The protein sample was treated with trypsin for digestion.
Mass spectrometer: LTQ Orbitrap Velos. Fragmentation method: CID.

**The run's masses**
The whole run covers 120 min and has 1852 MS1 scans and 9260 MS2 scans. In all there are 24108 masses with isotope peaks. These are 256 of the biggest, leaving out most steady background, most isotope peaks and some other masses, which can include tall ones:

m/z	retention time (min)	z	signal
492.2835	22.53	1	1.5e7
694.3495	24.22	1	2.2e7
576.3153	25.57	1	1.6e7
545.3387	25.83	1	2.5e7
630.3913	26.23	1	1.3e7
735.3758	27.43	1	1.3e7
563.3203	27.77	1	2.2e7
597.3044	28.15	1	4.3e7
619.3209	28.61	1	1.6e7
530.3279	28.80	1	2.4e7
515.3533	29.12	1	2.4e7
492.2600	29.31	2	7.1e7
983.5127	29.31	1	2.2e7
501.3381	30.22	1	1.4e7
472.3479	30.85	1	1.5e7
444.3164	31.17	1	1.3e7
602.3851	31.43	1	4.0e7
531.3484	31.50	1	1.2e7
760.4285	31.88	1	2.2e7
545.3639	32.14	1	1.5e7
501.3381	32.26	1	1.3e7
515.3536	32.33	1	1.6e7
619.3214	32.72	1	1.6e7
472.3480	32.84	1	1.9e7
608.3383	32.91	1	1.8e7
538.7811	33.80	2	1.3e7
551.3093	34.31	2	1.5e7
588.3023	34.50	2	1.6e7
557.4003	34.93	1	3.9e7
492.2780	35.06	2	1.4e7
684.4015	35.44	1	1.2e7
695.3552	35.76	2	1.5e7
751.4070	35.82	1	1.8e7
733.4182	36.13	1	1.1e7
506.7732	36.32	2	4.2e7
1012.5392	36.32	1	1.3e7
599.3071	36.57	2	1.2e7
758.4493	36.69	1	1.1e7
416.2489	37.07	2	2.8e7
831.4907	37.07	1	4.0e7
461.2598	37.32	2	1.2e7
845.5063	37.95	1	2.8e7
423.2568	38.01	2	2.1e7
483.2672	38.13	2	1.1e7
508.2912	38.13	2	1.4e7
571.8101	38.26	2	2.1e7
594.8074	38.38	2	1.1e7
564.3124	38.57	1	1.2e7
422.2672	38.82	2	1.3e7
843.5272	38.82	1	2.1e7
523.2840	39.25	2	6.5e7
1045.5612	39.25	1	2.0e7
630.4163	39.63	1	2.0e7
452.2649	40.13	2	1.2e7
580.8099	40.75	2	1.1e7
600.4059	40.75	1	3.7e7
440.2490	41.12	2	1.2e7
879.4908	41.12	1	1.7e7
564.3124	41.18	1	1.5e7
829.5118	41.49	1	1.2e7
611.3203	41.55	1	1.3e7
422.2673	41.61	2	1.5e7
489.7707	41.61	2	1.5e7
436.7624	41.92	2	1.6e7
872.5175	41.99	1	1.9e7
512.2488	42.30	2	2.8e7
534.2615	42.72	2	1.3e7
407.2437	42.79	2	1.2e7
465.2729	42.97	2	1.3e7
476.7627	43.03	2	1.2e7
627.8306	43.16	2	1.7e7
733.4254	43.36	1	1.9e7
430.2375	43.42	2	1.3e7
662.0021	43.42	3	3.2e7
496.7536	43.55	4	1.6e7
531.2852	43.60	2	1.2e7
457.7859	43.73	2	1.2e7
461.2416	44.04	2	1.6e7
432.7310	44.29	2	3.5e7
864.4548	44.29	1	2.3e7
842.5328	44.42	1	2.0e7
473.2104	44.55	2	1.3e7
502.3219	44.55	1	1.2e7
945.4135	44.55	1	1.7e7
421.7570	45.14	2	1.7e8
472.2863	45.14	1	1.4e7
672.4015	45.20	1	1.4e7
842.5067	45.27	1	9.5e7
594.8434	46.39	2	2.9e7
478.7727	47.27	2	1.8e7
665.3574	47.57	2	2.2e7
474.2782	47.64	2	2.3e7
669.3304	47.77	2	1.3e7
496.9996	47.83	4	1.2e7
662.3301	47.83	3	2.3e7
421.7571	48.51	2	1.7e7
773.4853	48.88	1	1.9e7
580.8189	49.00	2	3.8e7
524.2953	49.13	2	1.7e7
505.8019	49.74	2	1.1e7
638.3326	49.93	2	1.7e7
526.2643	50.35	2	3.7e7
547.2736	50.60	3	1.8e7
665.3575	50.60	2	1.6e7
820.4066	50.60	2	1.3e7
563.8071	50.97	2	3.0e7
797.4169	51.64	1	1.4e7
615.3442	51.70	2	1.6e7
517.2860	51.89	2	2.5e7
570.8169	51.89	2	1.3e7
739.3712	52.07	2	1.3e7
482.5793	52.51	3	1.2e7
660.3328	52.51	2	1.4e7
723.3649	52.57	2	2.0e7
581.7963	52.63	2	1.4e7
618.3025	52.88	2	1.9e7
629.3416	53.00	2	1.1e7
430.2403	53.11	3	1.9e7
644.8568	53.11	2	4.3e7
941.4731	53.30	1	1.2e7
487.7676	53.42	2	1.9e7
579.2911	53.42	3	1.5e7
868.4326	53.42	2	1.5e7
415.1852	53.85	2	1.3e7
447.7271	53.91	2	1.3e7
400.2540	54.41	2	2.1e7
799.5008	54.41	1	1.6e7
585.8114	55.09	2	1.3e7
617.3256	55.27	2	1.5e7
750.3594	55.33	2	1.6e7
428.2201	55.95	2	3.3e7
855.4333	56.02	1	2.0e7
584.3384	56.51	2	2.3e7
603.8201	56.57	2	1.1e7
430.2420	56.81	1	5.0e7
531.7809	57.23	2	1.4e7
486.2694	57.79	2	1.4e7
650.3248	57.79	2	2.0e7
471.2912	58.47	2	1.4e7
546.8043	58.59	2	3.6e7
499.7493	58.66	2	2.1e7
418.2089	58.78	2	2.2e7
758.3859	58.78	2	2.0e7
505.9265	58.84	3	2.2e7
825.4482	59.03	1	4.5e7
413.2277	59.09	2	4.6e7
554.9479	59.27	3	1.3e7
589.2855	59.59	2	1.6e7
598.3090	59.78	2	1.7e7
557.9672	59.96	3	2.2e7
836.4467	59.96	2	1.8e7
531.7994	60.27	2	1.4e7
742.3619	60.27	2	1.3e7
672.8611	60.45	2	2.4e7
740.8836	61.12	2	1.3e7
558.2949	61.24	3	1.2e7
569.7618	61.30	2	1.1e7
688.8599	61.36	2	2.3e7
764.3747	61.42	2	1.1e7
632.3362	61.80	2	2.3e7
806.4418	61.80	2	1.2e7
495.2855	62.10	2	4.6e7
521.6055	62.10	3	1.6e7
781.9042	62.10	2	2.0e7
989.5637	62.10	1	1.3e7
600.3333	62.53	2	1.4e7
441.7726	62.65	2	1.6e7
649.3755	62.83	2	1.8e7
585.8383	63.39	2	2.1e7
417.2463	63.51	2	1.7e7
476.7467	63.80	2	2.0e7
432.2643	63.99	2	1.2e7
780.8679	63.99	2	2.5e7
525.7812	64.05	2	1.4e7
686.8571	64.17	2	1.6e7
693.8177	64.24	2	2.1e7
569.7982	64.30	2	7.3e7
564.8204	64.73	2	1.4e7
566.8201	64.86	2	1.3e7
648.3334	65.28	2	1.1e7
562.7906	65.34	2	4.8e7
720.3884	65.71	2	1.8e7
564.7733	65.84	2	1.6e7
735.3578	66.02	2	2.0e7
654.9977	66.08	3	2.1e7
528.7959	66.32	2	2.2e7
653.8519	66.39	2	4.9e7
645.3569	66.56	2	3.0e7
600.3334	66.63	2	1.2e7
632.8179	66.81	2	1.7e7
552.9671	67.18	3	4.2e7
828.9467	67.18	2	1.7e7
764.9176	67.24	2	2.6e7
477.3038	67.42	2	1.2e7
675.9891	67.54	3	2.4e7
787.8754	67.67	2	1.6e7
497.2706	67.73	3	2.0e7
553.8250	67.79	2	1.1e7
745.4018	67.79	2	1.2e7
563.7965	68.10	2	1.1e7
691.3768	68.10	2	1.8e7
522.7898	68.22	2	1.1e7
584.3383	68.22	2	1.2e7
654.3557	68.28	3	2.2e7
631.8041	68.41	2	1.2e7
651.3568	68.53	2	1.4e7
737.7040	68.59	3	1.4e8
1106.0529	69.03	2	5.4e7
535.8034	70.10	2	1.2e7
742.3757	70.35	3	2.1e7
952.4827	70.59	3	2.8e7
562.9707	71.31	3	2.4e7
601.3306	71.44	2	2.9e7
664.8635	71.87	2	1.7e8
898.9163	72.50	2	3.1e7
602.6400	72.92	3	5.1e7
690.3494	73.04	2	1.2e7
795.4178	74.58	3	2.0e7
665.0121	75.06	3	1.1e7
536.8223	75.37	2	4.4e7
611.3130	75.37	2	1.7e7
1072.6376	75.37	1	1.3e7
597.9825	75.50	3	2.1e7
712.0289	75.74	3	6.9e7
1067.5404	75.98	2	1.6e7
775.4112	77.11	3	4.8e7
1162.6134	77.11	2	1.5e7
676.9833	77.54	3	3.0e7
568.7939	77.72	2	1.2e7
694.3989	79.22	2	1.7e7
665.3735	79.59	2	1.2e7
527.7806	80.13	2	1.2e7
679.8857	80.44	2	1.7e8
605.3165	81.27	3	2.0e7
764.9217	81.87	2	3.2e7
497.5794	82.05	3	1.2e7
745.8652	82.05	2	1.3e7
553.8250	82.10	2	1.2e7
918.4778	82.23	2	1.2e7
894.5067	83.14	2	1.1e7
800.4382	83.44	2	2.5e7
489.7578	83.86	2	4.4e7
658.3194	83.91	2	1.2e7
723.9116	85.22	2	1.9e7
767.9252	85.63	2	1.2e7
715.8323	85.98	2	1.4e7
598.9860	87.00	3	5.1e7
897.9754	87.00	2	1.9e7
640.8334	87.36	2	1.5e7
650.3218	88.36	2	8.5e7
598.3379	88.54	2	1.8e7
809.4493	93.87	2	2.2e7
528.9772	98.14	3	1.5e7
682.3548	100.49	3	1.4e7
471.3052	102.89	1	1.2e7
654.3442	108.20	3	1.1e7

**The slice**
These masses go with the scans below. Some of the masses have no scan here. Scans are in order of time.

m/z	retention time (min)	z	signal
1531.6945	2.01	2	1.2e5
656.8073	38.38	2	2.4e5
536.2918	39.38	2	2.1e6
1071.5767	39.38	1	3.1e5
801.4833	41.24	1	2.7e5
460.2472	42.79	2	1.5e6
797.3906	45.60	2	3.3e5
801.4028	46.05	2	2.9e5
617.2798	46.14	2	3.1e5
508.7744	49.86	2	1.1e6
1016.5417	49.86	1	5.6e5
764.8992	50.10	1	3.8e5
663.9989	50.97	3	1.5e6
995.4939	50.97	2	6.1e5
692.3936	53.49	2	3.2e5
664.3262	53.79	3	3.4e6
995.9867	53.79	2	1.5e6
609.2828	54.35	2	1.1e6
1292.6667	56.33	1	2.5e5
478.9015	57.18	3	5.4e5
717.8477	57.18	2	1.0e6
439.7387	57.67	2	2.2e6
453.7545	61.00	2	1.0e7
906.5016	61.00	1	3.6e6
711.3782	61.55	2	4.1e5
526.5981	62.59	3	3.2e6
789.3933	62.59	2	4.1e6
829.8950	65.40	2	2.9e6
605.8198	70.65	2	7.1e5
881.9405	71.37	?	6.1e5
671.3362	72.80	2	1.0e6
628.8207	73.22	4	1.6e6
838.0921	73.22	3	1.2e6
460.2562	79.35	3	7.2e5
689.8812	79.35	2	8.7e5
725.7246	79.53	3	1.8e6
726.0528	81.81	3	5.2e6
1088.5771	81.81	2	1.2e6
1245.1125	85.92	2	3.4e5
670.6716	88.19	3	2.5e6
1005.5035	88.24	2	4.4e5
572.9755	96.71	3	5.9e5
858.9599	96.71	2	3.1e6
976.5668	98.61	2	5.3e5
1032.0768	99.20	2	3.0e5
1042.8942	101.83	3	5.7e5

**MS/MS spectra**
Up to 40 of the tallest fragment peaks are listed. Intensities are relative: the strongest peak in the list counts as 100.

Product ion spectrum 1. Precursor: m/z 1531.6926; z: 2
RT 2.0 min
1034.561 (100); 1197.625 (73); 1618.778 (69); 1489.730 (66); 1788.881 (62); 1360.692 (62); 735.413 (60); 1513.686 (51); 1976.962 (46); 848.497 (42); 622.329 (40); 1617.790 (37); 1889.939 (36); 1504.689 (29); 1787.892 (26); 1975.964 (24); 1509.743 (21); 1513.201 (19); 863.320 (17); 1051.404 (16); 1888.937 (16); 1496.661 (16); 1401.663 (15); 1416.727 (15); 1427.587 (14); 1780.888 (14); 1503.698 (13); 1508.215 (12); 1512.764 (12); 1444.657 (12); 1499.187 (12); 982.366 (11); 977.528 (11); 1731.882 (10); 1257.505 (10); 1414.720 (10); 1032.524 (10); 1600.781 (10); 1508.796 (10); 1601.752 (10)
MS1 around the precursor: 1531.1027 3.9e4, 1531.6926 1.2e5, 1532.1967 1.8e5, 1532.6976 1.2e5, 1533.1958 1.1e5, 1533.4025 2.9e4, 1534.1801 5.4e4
Ions assigned: no assignments
Best hit: unidentified

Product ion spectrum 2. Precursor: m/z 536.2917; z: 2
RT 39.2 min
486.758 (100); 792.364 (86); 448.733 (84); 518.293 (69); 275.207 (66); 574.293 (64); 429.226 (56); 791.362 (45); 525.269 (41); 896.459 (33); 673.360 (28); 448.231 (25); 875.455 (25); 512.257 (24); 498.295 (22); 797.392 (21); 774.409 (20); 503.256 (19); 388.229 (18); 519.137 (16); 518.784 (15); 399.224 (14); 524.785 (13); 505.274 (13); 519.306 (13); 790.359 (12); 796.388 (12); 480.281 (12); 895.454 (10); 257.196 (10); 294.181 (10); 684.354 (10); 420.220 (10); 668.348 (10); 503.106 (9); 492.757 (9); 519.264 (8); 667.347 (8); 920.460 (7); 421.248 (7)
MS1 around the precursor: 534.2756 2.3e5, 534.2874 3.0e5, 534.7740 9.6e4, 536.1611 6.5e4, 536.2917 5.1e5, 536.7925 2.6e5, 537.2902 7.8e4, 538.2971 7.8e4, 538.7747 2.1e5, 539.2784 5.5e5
Ions assigned: y3 +VNR at 388.229; y4 +D at 503.256; y5 +A at 574.293; y6 +V at 673.360; y7 +T at 774.409; y8 +T at 875.455; y9++ +P at 486.758; b4 at 399.224; b5 +V at 498.295; b7 +AD at 684.354; y8-H2O++ at 429.226; b5-H2O at 480.281
Best hit: VPTTVADVNR [high, 99%]

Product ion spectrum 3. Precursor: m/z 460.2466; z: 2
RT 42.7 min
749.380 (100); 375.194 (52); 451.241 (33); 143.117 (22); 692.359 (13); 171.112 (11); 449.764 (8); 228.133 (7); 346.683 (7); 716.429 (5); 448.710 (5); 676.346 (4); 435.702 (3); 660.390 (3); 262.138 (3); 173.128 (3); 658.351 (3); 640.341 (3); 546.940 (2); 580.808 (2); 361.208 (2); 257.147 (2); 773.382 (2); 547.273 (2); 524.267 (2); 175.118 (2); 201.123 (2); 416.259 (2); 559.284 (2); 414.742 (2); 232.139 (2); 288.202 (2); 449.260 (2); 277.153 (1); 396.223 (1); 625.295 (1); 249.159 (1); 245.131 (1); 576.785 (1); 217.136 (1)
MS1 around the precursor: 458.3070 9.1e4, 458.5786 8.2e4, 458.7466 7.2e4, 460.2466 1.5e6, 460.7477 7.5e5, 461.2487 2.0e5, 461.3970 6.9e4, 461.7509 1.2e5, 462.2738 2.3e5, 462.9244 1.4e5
Ions assigned: y2 +DK at 262.138; y3 +V at 361.208; y4 +Y at 524.267; y6 +PA at 692.359; y6++ at 346.683; y7 +G at 749.380; y7++ at 375.194; b2 +GI at 171.112; b3 +G at 228.133; b5 +PA at 396.223; b6 +Y at 559.284; b7 +V at 658.351; b8 +D at 773.382; b7-H2O at 640.341; a2 at 143.117; parent-H2O++ at 451.241
Best hit: GIGPAYVDK [high, 99%]

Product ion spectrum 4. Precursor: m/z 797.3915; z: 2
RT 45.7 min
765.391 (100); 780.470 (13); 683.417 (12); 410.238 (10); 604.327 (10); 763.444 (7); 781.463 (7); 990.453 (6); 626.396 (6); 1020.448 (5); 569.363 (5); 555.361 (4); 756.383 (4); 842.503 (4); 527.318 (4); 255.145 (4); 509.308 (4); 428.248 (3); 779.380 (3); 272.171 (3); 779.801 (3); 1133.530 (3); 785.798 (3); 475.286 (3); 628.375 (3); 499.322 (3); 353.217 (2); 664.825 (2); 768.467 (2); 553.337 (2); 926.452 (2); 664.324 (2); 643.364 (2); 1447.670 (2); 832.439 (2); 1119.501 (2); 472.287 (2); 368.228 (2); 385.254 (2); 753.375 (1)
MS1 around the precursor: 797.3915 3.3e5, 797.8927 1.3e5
Ions assigned: y5 at 475.286; y6 +E at 604.327; y8 +ID at 832.439; b8 at 990.453; b9 +E at 1119.501; b13 at 1447.670; b8-CH4SO at 926.452; parent-CH4SO++ at 765.391
Best hit: VTM[Oxidation]REEIDEASGLK [fairly high, 90%]

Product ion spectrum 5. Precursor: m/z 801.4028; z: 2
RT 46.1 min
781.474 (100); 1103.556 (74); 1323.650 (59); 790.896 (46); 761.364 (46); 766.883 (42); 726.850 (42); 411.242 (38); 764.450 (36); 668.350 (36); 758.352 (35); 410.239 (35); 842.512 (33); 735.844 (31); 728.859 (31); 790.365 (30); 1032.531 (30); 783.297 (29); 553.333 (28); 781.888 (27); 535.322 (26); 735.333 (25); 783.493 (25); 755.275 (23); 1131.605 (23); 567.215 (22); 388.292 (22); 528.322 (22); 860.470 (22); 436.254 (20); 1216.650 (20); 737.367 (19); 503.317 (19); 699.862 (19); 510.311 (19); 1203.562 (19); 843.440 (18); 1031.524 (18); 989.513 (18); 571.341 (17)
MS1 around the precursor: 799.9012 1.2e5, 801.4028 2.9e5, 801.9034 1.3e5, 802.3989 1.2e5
Ions assigned: y3 +KIK at 388.292; y4 +D at 503.317; y7 +EEV at 860.470; y8 +E at 989.513; y9 +N at 1103.556; y10 +I at 1216.650; y12++ +QE at 737.367; y7-NH3 at 843.440; y12-NH3++ at 728.859
Best hit: AGQEINEEEVDKIK [high, 99%]

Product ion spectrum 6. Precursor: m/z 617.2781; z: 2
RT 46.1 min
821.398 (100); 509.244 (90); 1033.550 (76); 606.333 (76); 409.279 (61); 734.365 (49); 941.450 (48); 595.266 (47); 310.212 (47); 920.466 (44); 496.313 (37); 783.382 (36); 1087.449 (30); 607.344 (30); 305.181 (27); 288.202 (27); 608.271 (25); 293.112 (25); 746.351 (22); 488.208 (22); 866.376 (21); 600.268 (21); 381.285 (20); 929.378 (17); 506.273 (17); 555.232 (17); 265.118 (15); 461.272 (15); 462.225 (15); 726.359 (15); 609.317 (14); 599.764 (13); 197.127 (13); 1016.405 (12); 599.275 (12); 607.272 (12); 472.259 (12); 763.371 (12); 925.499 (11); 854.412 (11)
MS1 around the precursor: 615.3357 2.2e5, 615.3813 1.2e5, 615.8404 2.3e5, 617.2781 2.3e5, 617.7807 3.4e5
Ions assigned: y2 +LR at 288.202; y4 +AM[Oxidation] at 506.273; y6 +GY at 726.359; y7 +G at 783.382; y8 +A at 854.412; y9 +S at 941.450; b2 +YE at 293.112; y9-H2O++ at 462.225; a2 at 265.118; parent-H2O++ at 608.271
Best hit: YESAGGYAM[Oxidation]LR [high, 99%]

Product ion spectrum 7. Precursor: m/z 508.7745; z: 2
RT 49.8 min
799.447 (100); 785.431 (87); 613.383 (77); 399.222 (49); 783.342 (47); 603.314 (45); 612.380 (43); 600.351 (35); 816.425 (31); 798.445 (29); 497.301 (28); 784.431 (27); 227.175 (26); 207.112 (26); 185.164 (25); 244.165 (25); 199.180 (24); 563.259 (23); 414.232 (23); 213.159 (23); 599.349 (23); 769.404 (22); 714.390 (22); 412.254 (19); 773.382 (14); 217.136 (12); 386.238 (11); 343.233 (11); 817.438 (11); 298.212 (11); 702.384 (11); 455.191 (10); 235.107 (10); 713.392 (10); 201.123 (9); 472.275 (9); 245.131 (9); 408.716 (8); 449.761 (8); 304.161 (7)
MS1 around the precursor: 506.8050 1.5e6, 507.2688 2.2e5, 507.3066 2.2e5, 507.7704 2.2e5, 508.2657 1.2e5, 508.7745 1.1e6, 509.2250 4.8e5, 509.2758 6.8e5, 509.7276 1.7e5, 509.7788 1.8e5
Ions assigned: y2 +PK at 244.165; y3 +V at 343.233; y4 +Q[Deamidated] at 472.275; y5 +M at 603.314; y6 +V at 702.384; y7 +N at 816.425; y7++ at 408.716; b2 +LS at 201.123; b4 +NV at 414.232; b7 +MQ[Deamidated]V at 773.382; a4 at 386.238
Best hit: LSNVMQ[Deamidated]VPK [high, 99%]

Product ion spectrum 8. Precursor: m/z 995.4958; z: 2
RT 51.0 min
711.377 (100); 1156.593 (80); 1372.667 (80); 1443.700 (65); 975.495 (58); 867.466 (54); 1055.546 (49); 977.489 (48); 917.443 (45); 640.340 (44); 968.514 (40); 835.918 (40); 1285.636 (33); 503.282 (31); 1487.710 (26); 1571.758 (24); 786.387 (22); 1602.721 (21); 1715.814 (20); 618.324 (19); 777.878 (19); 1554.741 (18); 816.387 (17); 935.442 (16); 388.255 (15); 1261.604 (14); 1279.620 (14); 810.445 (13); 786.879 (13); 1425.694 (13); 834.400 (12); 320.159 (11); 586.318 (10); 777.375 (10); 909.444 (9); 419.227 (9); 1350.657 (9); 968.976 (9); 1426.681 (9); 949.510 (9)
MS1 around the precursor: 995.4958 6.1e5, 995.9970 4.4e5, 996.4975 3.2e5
Ions assigned: y3 +IQK at 388.255; y4 +D at 503.282; y5 +H at 640.340; y6 +A at 711.377; y7 +V at 810.445; y8 +G at 867.466; y9 +T at 968.514; y10 +S at 1055.546; y11 +T at 1156.593; y12 +E at 1285.636; y13 +S at 1372.667; y14 +A at 1443.700; y15 +Q at 1571.758; y15++ at 786.387; y16++ +V at 835.918; y17++ +Y at 917.443; b3 +GVY at 320.159; b4 +V at 419.227; b6 +QA at 618.324; b8 +SE at 834.400; b9 +T at 935.442; b13 at 1279.620; b14 +A at 1350.657; b15 +H at 1487.710; b16 +D at 1602.721; b17 +I at 1715.814; y14-H2O at 1425.694; y14-NH3 at 1426.681; y15-NH3 at 1554.741; y15-H2O++ at 777.375; y15-NH3++ at 777.878; b8-H2O at 816.387; b13-H2O at 1261.604
Best hit: GVYVQASETSTGVAHDIQK [high, 99%]

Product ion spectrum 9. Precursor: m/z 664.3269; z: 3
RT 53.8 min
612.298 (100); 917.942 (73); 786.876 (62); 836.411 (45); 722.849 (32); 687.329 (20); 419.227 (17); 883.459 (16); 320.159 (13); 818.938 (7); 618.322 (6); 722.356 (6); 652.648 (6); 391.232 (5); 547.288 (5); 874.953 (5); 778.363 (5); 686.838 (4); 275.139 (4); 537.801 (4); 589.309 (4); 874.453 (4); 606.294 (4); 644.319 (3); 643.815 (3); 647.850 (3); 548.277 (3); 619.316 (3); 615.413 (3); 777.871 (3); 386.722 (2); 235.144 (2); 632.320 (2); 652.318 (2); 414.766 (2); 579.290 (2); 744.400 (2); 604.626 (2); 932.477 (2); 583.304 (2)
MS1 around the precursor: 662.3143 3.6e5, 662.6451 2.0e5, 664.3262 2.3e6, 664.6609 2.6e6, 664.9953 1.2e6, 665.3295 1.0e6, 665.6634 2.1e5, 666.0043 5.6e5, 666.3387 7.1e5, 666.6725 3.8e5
Compared with scan 8, the neutral mass is about 0.98 Da heavier. Shared peaks include scan 8's b3, b4 and b6. Shifted by that mass, divided by the ion's charge: scan 8's y15++ to 786.876, y16++ to 836.411, y17++ to 917.942.
Ions assigned: y11++ at 579.290; y12++ +E at 643.815; y13++ +S at 687.329; y14++ +A at 722.849; y15++ +Q at 786.876; y16++ +V at 836.411; y17++ +Y at 917.942; y17+++ at 612.298; b3 +GVY at 320.159; b4 +V at 419.227; b5 +Q at 547.288; b6 +A at 618.322; y15-H2O++ at 777.871; y15-NH3++ at 778.363; a4 at 391.232; y12++ isotope at 644.319
Best hit: GVYVQASETSTGVAHDIQ[Deamidated]K [medium, 75%]

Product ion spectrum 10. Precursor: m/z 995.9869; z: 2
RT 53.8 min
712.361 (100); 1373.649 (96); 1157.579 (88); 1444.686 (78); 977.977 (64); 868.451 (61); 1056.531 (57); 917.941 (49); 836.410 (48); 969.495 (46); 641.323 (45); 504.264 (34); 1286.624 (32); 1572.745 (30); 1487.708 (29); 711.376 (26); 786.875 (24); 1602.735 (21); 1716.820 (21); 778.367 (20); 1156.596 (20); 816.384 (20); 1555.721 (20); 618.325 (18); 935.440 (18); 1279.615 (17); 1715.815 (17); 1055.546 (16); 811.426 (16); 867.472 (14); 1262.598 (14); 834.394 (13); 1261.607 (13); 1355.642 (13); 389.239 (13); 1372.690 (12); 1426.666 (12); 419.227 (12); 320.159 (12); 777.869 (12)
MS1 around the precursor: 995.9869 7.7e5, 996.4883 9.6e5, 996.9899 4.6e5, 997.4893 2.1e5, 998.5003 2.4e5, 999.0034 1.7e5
Against scan 8, the neutral mass is about 0.98 Da heavier. The peaks in common include scan 8's b4, b6, b8, b9, b13, b15, b16 and b17. Moved by the same mass: scan 8's y3 to 389.239, y4 to 504.264, y5 to 641.323, y6 to 712.361, y7 to 811.426.
Ions assigned: y3 +IQ[Deamidated]K at 389.239; y4 +D at 504.264; y5 +H at 641.323; y6 +A at 712.361; y7 +V at 811.426; y8 +G at 868.451; y9 +T at 969.495; y10 +S at 1056.531; y11 +T at 1157.579; y12 +E at 1286.624; y13 +S at 1373.649; y14 +A at 1444.686; y15 +Q at 1572.745; y15++ at 786.875; y16++ +V at 836.410; y17++ +Y at 917.941; b3 +GVY at 320.159; b4 +V at 419.227; b6 +QA at 618.325; b8 +SE at 834.394; b9 +T at 935.440; b13 at 1279.615; b15 +AH at 1487.708; b16 +D at 1602.735; b17 +I at 1715.815; y13-H2O at 1355.642; y14-H2O at 1426.666; y15-NH3 at 1555.721; y15-H2O++ at 777.869; y15-NH3++ at 778.367; b8-H2O at 816.384; b13-H2O at 1261.607; b13-NH3 at 1262.598; b17 isotope at 1716.820
Best hit: GVYVQASETSTGVAHDIQ[Deamidated]K [high, 98%]

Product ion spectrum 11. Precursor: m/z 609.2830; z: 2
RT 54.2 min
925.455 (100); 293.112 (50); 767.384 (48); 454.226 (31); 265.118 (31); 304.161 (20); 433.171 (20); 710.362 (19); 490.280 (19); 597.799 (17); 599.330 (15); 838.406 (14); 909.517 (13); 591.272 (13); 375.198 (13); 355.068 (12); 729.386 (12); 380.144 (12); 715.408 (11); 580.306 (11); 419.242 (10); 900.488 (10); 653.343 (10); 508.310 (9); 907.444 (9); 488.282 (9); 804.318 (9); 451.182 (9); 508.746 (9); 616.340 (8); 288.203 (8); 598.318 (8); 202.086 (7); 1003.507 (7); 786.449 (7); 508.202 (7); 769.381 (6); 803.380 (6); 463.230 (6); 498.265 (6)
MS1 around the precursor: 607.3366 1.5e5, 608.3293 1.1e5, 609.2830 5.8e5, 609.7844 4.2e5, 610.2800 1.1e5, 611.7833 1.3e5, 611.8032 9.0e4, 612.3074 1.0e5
Relative to scan 6, the neutral mass is about 15.99 Da lighter. The peaks in common include that scan's b2 and y2. Moved by the same mass: that scan's y4 to 490.280, y6 to 710.362, y7 to 767.384, y9 to 925.455.
Ions assigned: y2 +LR at 288.203; y3 +M at 419.242; y4 +A at 490.280; y5 +Y at 653.343; y6 +G at 710.362; y7 +G at 767.384; y9 +SA at 925.455; y9++ at 463.230; b2 +YE at 293.112; b3 +S at 380.144; b4 +A at 451.182; b5 +G at 508.202; y9-H2O at 907.444; y9-H2O++ at 454.226; b4-H2O at 433.171; a2 at 265.118
Best hit: YESAGGYAMLR [high, 99%]

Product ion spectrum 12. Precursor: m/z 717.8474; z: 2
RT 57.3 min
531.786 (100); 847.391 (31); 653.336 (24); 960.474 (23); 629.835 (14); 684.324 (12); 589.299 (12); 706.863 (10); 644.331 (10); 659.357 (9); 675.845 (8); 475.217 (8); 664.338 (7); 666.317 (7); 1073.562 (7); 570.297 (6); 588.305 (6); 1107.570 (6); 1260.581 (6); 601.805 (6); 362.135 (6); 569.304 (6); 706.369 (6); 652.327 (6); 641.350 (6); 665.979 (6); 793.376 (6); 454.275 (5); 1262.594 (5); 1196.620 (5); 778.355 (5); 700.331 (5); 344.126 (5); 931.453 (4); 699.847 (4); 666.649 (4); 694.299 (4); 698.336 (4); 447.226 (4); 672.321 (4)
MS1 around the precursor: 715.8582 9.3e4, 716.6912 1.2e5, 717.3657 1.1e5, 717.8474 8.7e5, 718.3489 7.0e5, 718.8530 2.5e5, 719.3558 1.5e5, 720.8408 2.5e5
Ions assigned: y4 at 454.275; y5 +D at 569.304; y6 +D at 684.324; y7 +Y at 847.391; y8 +L at 960.474; y9 +I at 1073.562; y10++ +E at 601.805; y11++ +T at 652.327; b3 +MTE at 362.135; b4 +I at 475.217; b5 +L at 588.305; y6-H2O at 666.317; b3-H2O at 344.126; b5-H2O at 570.297; a4 at 447.226
Best hit: MTEILYDDGLHK [high, 99%]

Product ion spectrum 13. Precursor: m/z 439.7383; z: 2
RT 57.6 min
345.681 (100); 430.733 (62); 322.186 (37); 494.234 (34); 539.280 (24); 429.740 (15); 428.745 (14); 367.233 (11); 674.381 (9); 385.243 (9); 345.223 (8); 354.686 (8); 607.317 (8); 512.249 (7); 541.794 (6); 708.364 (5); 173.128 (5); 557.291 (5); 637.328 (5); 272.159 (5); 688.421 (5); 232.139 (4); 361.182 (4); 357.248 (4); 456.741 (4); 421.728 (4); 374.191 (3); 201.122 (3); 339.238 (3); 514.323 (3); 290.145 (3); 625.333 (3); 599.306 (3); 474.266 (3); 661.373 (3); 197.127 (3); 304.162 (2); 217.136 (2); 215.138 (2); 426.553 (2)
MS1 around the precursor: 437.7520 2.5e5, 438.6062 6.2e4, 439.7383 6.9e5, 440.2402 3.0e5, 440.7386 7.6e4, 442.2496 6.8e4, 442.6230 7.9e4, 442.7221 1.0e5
Ions assigned: y2 +FR at 322.186; y4 +GD at 494.234; y5 +L at 607.317; y5++ at 304.162; y6 +T at 708.364; y6++ at 354.686; b3 +LGT at 272.159; b4 +L at 385.243; b6 +GD at 557.291; y6-H2O++ at 345.681; y7-H2O++ at 374.191; b4-H2O at 367.233; b6-H2O at 539.280; a4 at 357.248; parent-H2O++ at 430.733; internal TL-H2O at 197.127; internal TL at 215.138
Best hit: LGTLGDFR [low, 40%]

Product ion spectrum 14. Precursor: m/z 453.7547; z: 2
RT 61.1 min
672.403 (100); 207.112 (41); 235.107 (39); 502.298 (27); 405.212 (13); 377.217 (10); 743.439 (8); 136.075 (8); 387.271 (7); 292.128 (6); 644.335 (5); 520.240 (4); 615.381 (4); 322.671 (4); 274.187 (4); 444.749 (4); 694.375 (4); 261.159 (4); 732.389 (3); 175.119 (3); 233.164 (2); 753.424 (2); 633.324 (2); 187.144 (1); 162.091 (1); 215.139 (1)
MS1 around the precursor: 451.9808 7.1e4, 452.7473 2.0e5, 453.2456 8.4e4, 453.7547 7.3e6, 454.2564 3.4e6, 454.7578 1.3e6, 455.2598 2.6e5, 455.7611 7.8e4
Ions assigned: y1 +R at 175.119; y2 +V at 274.187; y3 +L at 387.271; y4 +D at 502.298; y5 +L at 615.381; y6 +G at 672.403; y7 +A at 743.439; b2 +YA at 235.107; b3 +G at 292.128; b4 +L at 405.212; b5 +D at 520.240; b6 +L at 633.324; b7 +V at 732.389; a2 at 207.112; a4 at 377.217; parent-H2O++ at 444.749; immonium Y at 136.075
Best hit: YAGLDLVR [high, 99%]

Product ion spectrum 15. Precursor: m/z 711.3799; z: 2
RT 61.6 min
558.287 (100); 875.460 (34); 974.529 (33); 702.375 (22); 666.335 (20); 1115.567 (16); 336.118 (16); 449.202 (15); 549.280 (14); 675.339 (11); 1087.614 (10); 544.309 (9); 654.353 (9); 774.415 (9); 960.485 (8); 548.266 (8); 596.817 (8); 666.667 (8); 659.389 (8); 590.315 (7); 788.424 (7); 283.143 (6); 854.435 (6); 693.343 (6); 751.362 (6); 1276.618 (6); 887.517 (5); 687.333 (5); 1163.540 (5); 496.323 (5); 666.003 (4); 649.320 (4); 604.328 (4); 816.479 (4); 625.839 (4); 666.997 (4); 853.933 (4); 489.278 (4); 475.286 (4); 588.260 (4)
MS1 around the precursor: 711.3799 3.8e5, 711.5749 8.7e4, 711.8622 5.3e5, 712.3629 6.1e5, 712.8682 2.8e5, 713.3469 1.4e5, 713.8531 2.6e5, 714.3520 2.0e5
Ions assigned: y4 at 475.286; y5 +E at 604.328; y7 +VL at 816.479; y8 +A at 887.517; y10++ +YE at 590.315; b5-H2O at 588.260; b6-H2O at 687.333; parent-H2O++ at 702.375
Best hit: ELYEAVLEAQ[Deamidated]KK [medium, 75%]

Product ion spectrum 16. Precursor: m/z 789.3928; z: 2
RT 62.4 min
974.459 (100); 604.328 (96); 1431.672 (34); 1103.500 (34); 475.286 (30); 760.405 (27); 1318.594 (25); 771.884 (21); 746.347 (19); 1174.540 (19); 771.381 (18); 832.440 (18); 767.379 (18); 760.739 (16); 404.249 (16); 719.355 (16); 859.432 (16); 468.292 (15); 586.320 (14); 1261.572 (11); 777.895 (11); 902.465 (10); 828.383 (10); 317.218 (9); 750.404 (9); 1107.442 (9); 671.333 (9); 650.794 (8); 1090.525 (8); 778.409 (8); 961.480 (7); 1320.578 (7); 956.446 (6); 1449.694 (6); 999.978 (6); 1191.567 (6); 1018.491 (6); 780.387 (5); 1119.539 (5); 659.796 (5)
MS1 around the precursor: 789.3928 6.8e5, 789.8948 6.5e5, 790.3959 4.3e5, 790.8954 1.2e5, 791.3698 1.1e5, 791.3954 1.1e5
Relative to scan 4, this peptide measures about 16.00 Da lighter. Shared peaks include that scan's y5, y6 and y8. Moved by the same mass: that scan's b8 to 974.459, b9 to 1103.500, b13 to 1431.672.
Ions assigned: y3 +GLK at 317.218; y4 +S at 404.249; y5 +A at 475.286; y6 +E at 604.328; y7 +D at 719.355; y8 +I at 832.440; y9 +E at 961.480; y10 +E at 1090.525; b6 at 746.347; b7 +I at 859.432; b8 +D at 974.459; b9 +E at 1103.500; b10 +A at 1174.540; b11 +S at 1261.572; b12 +G at 1318.594; b12++ at 659.796; b13 +L at 1431.672; y6-H2O at 586.320; b8-H2O at 956.446; b12-H2O++ at 650.794; parent-H2O++ at 780.387
Best hit: VTMREEIDEASGLK [high, 99%]

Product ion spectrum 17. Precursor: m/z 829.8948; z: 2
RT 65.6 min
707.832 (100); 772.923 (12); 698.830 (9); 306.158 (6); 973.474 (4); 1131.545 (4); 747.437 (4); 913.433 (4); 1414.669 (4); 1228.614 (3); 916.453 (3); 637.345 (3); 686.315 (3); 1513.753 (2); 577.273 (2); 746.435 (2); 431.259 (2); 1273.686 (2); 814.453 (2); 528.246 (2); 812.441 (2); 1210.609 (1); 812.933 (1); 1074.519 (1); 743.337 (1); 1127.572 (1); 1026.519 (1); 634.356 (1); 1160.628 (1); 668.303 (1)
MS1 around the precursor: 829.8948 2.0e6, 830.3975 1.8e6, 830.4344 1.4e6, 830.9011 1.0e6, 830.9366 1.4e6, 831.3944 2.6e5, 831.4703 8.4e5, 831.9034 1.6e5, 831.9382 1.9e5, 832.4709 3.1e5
Ions assigned: y5 at 577.273; y8 +PEI at 916.453; y9 +G at 973.474; y10 +T at 1074.519; y11 +G at 1131.545; y14 +PGE at 1414.669; y14++ at 707.832; b5 at 528.246; b7 +GT at 686.315; b8 +G at 743.337; y14-H2O++ at 698.830; b7-H2O at 668.303
Best hit: MLPGEGTGPEICEAVR [fairly high, 90%]

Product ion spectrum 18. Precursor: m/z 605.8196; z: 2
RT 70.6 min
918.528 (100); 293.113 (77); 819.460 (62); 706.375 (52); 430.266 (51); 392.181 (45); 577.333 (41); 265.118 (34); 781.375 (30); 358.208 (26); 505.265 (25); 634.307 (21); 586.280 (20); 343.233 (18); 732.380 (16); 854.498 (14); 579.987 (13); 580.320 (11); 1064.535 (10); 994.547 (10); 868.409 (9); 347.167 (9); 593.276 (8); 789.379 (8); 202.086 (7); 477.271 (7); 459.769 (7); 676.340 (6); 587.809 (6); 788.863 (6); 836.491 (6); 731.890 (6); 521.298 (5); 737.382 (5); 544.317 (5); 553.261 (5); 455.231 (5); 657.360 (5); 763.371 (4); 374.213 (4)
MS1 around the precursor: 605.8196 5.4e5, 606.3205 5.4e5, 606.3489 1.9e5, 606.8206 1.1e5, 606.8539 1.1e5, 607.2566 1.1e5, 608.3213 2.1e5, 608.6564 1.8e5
Ions assigned: y3 +PVK at 343.233; y4 +S at 430.266; y5 +F at 577.333; y6 +E at 706.375; y7 +L at 819.460; y8 +V at 918.528; y8++ at 459.769; b2 +YE at 293.113; b3 +V at 392.181; b4 +L at 505.265; b5 +E at 634.307; b6 +F at 781.375; b7 +S at 868.409; b9 +PV at 1064.535; b6-H2O at 763.371; a2 at 265.118; a4 at 477.271
Best hit: YEVLEFSPVK [high, 99%]

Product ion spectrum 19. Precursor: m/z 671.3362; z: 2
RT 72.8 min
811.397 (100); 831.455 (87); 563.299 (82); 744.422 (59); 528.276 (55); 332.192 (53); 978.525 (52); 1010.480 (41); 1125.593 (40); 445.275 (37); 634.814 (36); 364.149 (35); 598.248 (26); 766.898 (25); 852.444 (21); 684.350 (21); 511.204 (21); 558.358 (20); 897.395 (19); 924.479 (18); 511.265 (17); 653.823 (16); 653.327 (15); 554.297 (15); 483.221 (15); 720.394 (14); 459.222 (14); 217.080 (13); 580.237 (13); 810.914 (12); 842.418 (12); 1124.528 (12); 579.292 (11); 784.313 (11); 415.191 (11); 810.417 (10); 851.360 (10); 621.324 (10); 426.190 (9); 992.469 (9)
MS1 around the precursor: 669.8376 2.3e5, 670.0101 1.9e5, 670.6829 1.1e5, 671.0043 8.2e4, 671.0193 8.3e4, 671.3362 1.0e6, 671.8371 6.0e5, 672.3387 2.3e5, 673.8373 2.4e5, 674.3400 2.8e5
Ions assigned: y3 +NAK at 332.192; y4 +L at 445.275; y5 +L at 558.358; y7 +GE at 744.422; y8 +S at 831.455; y9 +F at 978.525; y10 +F at 1125.593; y10++ at 563.299; b2 +SE at 217.080; b3 +F at 364.149; b5 +FS at 598.248; b7 +GE at 784.313; b8 +L at 897.395; b9 +L at 1010.480; b10 +N at 1124.528; y10-H2O++ at 554.297; b5-H2O at 580.237; b9-H2O at 992.469
Best hit: SEFFSGELLNAK [high, 99%]

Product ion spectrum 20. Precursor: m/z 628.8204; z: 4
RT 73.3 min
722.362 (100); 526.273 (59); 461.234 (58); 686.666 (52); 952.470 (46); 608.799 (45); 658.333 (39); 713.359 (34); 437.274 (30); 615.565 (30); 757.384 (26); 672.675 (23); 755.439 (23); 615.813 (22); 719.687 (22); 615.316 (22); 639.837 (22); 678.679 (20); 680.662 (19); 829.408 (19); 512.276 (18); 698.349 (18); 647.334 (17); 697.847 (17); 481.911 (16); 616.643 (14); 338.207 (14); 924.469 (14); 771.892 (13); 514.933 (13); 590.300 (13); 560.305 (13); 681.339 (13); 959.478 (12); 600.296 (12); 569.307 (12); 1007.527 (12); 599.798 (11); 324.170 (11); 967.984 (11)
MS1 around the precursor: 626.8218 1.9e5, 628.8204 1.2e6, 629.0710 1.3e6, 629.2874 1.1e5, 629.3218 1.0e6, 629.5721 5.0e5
Ions assigned: y4 at 461.234; y5 +V at 560.305; y6 +S at 647.334; y6++ at 324.170; y11++ at 608.799; y12++ +V at 658.333; y13++ +Q at 722.362; y13+++ at 481.911; y14++ +V at 771.892; y14+++ at 514.933; y15++ +D at 829.408; y18+++ +RDE at 686.666; y19+++ +V at 719.687; y20+++ +L at 757.384; y11-H2O++ at 599.798; y13-H2O++ at 713.359; b3-H2O at 338.207; b4-H2O at 437.274; b8-H2O at 952.470; b9-H2O++ at 526.273; b10-H2O++ at 590.300; b11-H2O++ at 639.837; b16-H2O++ at 924.469; b17-H2O++ at 967.984; y11-H2O++ isotope at 600.296
Best hit: ELLVRDEDVQVLHGFDSVENAK [high, 99%]

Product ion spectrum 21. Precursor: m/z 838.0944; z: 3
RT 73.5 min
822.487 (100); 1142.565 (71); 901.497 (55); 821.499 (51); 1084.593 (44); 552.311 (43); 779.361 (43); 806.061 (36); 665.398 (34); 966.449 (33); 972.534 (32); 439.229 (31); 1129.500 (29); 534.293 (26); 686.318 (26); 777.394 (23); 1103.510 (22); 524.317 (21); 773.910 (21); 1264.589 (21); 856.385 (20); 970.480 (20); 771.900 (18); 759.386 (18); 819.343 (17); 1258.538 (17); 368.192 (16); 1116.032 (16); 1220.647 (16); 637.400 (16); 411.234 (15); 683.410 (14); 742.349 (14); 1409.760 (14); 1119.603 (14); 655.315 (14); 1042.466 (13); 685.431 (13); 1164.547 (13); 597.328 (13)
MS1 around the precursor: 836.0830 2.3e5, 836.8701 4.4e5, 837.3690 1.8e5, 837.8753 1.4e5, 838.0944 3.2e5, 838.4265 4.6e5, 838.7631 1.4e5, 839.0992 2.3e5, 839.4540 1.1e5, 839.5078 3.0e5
Ions assigned: y9 at 966.449; y10 +H at 1103.510; y14++ at 771.900; b8 at 970.480; b12 at 1409.760; b13++ +H at 773.910
Best hit: ELLVRDEDVQVLHGFDSVENAK [low, 60%]

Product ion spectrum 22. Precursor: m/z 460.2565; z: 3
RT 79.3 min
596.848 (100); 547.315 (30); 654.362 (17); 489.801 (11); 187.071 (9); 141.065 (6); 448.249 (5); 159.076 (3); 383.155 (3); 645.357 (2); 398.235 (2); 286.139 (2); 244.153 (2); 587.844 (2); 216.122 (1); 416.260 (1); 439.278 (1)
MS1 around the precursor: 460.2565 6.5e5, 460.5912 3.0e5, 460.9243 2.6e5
Ions assigned: y8++ at 439.278; y9++ +T at 489.801; y10++ +D at 547.315; y11++ +V at 596.848; y11+++ at 398.235; y12++ +D at 654.362; b2 +AD at 187.071; b3 +V at 286.139; y11-H2O++ at 587.844; y12-H2O++ at 645.357; b4-H2O at 383.155; a2 at 159.076
Best hit: ADVDTFIAALSKK [fairly high, 90%]

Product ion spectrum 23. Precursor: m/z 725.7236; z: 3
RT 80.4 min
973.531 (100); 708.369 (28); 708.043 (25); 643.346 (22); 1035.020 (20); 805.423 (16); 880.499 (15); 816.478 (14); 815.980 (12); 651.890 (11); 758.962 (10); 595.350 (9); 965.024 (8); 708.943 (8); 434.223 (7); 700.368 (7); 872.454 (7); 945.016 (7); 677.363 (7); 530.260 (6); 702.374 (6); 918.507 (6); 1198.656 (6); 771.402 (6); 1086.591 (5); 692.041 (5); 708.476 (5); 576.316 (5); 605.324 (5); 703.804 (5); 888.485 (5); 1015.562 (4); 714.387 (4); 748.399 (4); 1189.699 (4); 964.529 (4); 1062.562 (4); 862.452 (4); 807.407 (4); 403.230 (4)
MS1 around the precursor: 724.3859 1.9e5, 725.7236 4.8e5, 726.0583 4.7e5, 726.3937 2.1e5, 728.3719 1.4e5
Ions assigned: y10 at 1189.699; y10++ at 595.350; y11++ +I at 651.890; y13++ +TI at 758.962; y14++ +N at 815.980; y15++ +E at 880.499; y16++ +Q[Deamidated] at 945.016; y17++ +G at 973.531; y18+++ +Q at 692.041; y17-H2O++ at 964.529; y17-NH3++ at 965.024; y14++ isotope at 816.478
Best hit: TQGQ[Deamidated]ENTIIPVVITVYKDR [fairly high, 85%]

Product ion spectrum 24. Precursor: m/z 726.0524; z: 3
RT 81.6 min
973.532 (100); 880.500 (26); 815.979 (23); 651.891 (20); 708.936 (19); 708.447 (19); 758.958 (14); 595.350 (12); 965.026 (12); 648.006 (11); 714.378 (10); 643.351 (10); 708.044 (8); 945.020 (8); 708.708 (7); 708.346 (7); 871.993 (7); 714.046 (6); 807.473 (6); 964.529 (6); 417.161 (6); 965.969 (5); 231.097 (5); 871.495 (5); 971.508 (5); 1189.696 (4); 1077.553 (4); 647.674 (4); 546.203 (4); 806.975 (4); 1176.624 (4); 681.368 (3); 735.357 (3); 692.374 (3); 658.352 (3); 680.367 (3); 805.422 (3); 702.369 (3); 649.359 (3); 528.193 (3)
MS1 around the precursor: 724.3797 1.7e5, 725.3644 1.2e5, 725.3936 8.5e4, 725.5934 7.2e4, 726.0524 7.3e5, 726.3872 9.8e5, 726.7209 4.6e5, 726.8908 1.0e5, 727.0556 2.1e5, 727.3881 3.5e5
Relative to scan 23, this peptide measures about 0.99 Da heavier. Shared peaks include that scan's y10, y10++, y11++, y13++, y14++, y15++, y16++ and y17++. Moved by the same mass, divided by the ion's charge: that scan's y18+++ to 692.374.
Ions assigned: y5 at 680.367; y10 at 1189.696; y10++ at 595.350; y11++ +I at 651.891; y13++ +TI at 758.958; y14++ +N at 815.979; y15++ +E at 880.500; y16++ +Q[Deamidated] at 945.020; y17++ +G at 973.532; y17+++ at 649.359; y18+++ +Q[Deamidated] at 692.374; b2 +TQ[Deamidated] at 231.097; b4 +GQ[Deamidated] at 417.161; b5 +E at 546.203; y14-H2O++ at 806.975; y14-NH3++ at 807.473; y15-H2O++ at 871.495; y15-NH3++ at 871.993; y17-H2O++ at 964.529; y17-NH3++ at 965.026; b5-H2O at 528.193
Best hit: TQ[Deamidated]GQ[Deamidated]ENTIIPVVITVYKDR [fairly high, 95%]

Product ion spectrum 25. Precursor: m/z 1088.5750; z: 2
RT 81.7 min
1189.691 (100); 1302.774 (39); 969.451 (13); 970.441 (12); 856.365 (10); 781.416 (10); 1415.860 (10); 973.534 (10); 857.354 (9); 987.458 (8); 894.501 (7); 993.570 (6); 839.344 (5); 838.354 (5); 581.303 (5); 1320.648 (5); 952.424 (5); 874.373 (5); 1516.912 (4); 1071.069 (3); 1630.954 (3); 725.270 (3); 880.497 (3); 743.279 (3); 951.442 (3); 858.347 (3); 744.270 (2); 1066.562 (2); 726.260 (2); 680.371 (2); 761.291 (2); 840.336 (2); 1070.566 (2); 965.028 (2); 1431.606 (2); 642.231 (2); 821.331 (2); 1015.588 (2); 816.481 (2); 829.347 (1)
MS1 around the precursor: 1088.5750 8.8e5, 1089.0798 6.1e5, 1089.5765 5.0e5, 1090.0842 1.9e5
Same neutral mass as scan 24, in a different charge state and at about the same time. Shared peaks include that scan's y5, y10, y15++ and y17++.
Ions assigned: y4 at 581.303; y5 +V at 680.371; y6 +T at 781.416; y7 +I at 894.501; y8 +V at 993.570; y10 +PV at 1189.691; y11 +I at 1302.774; y12 +I at 1415.860; y13 +T at 1516.912; y14 +N at 1630.954; y15++ +E at 880.497; y17++ +GQ[Deamidated] at 973.534; b7 at 761.291; b8 +I at 874.373; b9 +I at 987.458; b6-H2O at 642.231; b7-H2O at 743.279; b7-NH3 at 744.270; b8-H2O at 856.365; b8-NH3 at 857.354; b9-H2O at 969.451; b9-NH3 at 970.441
Best hit: TQ[Deamidated]GQ[Deamidated]ENTIIPVVITVYKDR [fairly high, 95%]

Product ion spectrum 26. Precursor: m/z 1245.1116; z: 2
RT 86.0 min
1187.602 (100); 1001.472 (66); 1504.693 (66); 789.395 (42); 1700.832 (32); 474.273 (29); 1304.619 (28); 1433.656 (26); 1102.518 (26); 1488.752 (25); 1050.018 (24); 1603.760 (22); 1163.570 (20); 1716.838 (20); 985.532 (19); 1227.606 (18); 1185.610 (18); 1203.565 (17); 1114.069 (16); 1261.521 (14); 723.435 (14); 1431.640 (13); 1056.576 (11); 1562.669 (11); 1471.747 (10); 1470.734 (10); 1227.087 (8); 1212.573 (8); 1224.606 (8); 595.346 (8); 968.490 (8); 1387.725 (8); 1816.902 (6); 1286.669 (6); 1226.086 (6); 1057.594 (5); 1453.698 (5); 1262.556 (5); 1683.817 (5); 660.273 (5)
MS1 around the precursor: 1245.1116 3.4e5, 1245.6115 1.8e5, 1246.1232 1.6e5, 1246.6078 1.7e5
Ions assigned: y4 at 474.273; y6 +WE at 789.395; y8 +PD at 1001.472; y9 +T at 1102.518; y10 +T at 1203.565; y11 +T at 1304.619; y12 +E at 1433.656; y13 +A at 1504.693; y14 +V at 1603.760; y15 +L at 1716.838; y19++ at 1050.018; y20++ +K at 1114.069; y21++ +F at 1187.602; b9 at 985.532; b10 +A at 1056.576; b11 +E at 1185.610; b12 +T at 1286.669; b14 +TT at 1488.752; b16 +PD at 1700.832; b14-H2O at 1470.734; b16-NH3 at 1683.817; internal PGEVLV at 595.346; b14-H2O isotope at 1471.747
Best hit: DFKPGEVLVAETTTPDWEPVMK [high, 99%]

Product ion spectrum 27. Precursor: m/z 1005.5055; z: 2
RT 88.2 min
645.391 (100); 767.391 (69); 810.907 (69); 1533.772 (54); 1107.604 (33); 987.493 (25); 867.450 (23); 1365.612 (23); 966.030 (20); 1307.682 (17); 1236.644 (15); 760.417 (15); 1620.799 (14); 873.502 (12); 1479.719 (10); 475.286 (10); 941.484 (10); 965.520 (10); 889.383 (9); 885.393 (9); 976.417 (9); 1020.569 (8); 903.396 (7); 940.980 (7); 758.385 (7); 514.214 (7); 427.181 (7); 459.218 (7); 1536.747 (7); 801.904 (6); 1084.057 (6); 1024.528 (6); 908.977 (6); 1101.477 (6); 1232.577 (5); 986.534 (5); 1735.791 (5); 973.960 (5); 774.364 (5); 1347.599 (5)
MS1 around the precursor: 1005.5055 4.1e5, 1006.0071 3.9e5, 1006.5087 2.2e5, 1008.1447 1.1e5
Ions assigned: y4 at 475.286; y6 +GL at 645.391; y7 +D at 760.417; y8 +L at 873.502; y9 +F at 1020.569; y10 +S at 1107.604; y11 +Q[Deamidated] at 1236.644; y12 +A at 1307.682; y14 +PE at 1533.772; y14++ at 767.391; y15 +S at 1620.799; y15++ at 810.907; y16++ +I at 867.450; y17++ +F at 940.980; b7 at 774.364; b12 at 1365.612; b16 at 1735.791; y14-H2O++ at 758.385; y15-H2O++ at 801.904; b4-H2O at 459.218; b8-H2O at 885.393; b11-H2O at 1232.577; b12-H2O at 1347.599; internal PEAQ[Deamidated] at 427.181; internal PEAQ[Deamidated]S at 514.214; y17++ isotope at 941.484
Best hit: EFISPEAQ[Deamidated]SFLDGLAEKK [high, 99%]

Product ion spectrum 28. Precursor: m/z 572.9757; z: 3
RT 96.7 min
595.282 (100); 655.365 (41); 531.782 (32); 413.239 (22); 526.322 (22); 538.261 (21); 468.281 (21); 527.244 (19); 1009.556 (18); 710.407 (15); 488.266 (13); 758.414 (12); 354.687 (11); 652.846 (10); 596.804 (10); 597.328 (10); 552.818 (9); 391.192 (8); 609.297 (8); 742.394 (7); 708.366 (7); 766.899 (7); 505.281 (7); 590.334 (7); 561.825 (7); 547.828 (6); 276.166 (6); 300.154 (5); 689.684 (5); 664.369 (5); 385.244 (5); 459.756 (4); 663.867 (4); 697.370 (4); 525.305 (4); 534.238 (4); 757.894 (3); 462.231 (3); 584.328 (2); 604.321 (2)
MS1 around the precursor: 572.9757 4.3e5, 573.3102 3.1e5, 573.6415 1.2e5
Ions assigned: y2 +TR at 276.166; y3 +D at 391.192; y4 +F at 538.261; y5 +G at 595.282; y6 +L at 708.366; y6++ at 354.687; y8++ +PL at 459.756; y9++ +G at 488.266; y10++ +S at 531.782; y12++ +LE at 652.846; y14++ +DI at 766.899; b3 +ALD at 300.154; b4 +I at 413.239; b5 +L at 526.322; b6 +E at 655.365; b7 +S at 742.394; b10 +GPL at 1009.556; y14-H2O++ at 757.894; a4 at 385.244
Best hit: ALDILESGPLLGFDTR [high, 99%]

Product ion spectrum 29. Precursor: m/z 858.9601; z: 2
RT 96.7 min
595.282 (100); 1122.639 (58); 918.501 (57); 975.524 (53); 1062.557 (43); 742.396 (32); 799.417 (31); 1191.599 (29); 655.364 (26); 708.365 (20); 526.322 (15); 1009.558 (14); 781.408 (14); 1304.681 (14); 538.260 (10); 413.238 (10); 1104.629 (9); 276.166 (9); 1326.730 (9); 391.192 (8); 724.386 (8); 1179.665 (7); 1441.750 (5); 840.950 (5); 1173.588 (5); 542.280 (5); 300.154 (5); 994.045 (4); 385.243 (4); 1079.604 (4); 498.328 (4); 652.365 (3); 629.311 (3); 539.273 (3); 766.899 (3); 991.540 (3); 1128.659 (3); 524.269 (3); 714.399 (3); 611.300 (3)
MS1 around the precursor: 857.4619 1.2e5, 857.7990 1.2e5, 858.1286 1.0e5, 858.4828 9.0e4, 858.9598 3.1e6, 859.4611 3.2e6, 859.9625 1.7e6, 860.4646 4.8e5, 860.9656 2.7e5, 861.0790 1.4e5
Same neutral mass as scan 28, in a different charge state and at about the same time. Shared peaks include that scan's b7, b10, y2, y3, y4, y5, y6 and y14++.
Ions assigned: y2 +TR at 276.166; y3 +D at 391.192; y4 +F at 538.260; y5 +G at 595.282; y6 +L at 708.365; y8 +PL at 918.501; y9 +G at 975.524; y10 +S at 1062.557; y11 +E at 1191.599; y12 +L at 1304.681; y14++ +DI at 766.899; b3 +ALD at 300.154; b4 +I at 413.238; b5 +L at 526.322; b6 +E at 655.364; b7 +S at 742.396; b8 +G at 799.417; b10 +PL at 1009.558; b11 +L at 1122.639; b12 +G at 1179.665; b13 +F at 1326.730; b14 +D at 1441.750; y11-H2O at 1173.588; b7-H2O at 724.386; b8-H2O at 781.408; b10-H2O at 991.540; b11-H2O at 1104.629; a4 at 385.243; a5 at 498.328; a7 at 714.399
Best hit: ALDILESGPLLGFDTR [high, 99%]

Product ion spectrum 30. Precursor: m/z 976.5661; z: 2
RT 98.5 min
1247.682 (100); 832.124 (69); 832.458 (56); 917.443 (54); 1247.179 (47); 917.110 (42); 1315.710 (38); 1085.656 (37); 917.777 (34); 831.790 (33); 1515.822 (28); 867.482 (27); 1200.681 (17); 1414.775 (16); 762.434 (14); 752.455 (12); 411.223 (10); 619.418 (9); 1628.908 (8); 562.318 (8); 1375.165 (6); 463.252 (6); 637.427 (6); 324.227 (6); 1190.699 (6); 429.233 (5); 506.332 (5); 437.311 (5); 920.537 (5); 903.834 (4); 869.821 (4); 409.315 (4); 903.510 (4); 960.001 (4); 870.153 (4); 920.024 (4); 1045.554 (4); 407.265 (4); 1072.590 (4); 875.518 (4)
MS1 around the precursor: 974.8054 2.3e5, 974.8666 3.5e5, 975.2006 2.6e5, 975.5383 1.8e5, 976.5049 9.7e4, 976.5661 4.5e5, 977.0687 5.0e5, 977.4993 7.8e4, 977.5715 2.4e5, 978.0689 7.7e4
Ions assigned: y5 at 463.252; y6 +V at 562.318; y8 +TV at 762.434; y9 +I at 875.518; y11 +PL at 1085.656; y12 +D at 1200.681; y13 +D at 1315.710; y14 +V at 1414.775; y15 +T at 1515.822; y16 +I at 1628.908; y18++ +PI at 920.024; b3 +LPI at 324.227; b4 +I at 437.311; b6 +TV at 637.427; b7 +D at 752.455; b8 +D at 867.482; b11 +PLI at 1190.699; b6-H2O at 619.418; a4 at 409.315; internal ITVD at 429.233
Best hit: LPIITVDDPLITVVTGTGK [high, 99%]

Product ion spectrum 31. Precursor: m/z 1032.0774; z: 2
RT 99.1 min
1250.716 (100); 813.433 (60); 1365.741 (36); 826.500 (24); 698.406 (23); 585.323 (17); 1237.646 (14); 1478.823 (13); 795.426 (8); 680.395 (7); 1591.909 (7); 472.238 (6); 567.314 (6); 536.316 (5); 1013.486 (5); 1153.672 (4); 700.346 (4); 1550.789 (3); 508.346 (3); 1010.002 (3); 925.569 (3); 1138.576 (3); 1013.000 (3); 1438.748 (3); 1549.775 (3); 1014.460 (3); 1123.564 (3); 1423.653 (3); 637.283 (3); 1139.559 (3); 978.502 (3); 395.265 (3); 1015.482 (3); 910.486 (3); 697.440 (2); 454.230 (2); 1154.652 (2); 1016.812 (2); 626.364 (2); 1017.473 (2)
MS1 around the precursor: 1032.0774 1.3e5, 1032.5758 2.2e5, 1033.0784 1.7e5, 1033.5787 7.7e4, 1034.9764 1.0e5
Ions assigned: y8 at 826.500; y9 +V at 925.569; y11 +PM at 1153.672; y12 +P at 1250.716; y13 +D at 1365.741; y14 +I at 1478.823; y15 +I at 1591.909; b5 at 472.238; b6 +I at 585.323; b7 +I at 698.406; b8 +D at 813.433; b9 +P at 910.486; b11 +PM at 1138.576; b12 +V at 1237.646; b5-H2O at 454.230; b6-H2O at 567.314; b7-H2O at 680.395; b8-H2O at 795.426
Best hit: GDSIVIIDPPMVPGLVEAIK [fairly high, 90%]

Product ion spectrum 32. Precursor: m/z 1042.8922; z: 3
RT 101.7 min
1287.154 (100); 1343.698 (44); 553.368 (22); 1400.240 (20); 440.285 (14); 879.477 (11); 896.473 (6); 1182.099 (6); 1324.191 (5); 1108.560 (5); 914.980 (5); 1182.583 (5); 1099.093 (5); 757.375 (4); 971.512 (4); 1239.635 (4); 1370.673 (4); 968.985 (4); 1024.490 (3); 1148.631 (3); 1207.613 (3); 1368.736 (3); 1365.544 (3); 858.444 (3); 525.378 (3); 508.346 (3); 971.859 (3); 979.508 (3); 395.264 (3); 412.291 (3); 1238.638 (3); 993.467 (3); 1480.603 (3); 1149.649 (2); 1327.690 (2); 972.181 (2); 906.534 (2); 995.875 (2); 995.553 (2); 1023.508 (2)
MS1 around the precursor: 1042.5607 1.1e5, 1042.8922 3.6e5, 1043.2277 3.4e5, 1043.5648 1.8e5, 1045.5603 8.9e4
Ions assigned: y18++ at 879.477; y19++ +A at 914.980; y20++ +E at 979.508; y22++ +EE at 1108.560; y23++ +F at 1182.099; y24++ +L at 1238.638; y25++ +P at 1287.154; y26++ +L at 1343.698; y27++ +I at 1400.240; b5 at 440.285; b6 +L at 553.368; b13 at 1368.736; a5 at 412.291; a6 at 525.378
Best hit: AAALILPLFEEEAPSGVSATVDRTLGGEIAK isolated at M+1 [fairly high, 90%]

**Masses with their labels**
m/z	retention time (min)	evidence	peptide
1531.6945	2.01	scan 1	unassigned
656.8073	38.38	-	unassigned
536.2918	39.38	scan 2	VPTTVADVNR
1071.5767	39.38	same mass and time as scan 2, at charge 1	VPTTVADVNR
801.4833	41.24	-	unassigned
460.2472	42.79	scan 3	GIGPAYVDK
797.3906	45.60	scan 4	VTM[Oxidation]REEIDEASGLK
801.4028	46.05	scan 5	AGQEINEEEVDKIK
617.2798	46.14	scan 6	YESAGGYAM[Oxidation]LR
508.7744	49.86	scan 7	LSNVMQ[Deamidated]VPK
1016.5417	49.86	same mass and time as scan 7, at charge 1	LSNVMQ[Deamidated]VPK
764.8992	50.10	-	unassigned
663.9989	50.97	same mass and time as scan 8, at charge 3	GVYVQASETSTGVAHDIQK
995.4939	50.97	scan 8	GVYVQASETSTGVAHDIQK
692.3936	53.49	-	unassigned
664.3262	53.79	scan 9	GVYVQASETSTGVAHDIQ[Deamidated]K (uncertain)
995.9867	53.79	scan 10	GVYVQASETSTGVAHDIQ[Deamidated]K
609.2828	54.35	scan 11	YESAGGYAMLR
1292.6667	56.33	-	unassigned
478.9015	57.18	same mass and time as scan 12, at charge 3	MTEILYDDGLHK
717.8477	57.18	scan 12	MTEILYDDGLHK
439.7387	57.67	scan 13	LGTLGDFR (only a guess)
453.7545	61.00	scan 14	YAGLDLVR
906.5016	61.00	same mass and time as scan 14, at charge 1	YAGLDLVR
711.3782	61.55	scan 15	ELYEAVLEAQ[Deamidated]KK (uncertain)
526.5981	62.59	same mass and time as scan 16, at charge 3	VTMREEIDEASGLK
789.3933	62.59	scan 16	VTMREEIDEASGLK
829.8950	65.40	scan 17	MLPGEGTGPEICEAVR
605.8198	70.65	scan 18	YEVLEFSPVK
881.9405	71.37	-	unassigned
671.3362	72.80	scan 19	SEFFSGELLNAK
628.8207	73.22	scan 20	ELLVRDEDVQVLHGFDSVENAK
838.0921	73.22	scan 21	ELLVRDEDVQVLHGFDSVENAK (uncertain)
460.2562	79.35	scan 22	ADVDTFIAALSKK
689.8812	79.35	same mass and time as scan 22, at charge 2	ADVDTFIAALSKK
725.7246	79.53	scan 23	TQGQ[Deamidated]ENTIIPVVITVYKDR
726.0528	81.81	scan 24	TQ[Deamidated]GQ[Deamidated]ENTIIPVVITVYKDR
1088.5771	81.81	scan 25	TQ[Deamidated]GQ[Deamidated]ENTIIPVVITVYKDR
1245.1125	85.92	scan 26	DFKPGEVLVAETTTPDWEPVMK
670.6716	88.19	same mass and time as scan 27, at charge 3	EFISPEAQ[Deamidated]SFLDGLAEKK
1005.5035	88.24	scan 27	EFISPEAQ[Deamidated]SFLDGLAEKK
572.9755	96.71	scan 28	ALDILESGPLLGFDTR
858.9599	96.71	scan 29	ALDILESGPLLGFDTR
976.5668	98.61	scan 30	LPIITVDDPLITVVTGTGK
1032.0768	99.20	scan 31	GDSIVIIDPPMVPGLVEAIK
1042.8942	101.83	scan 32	AAALILPLFEEEAPSGVSATVDRTLGGEIAK isolated at M+1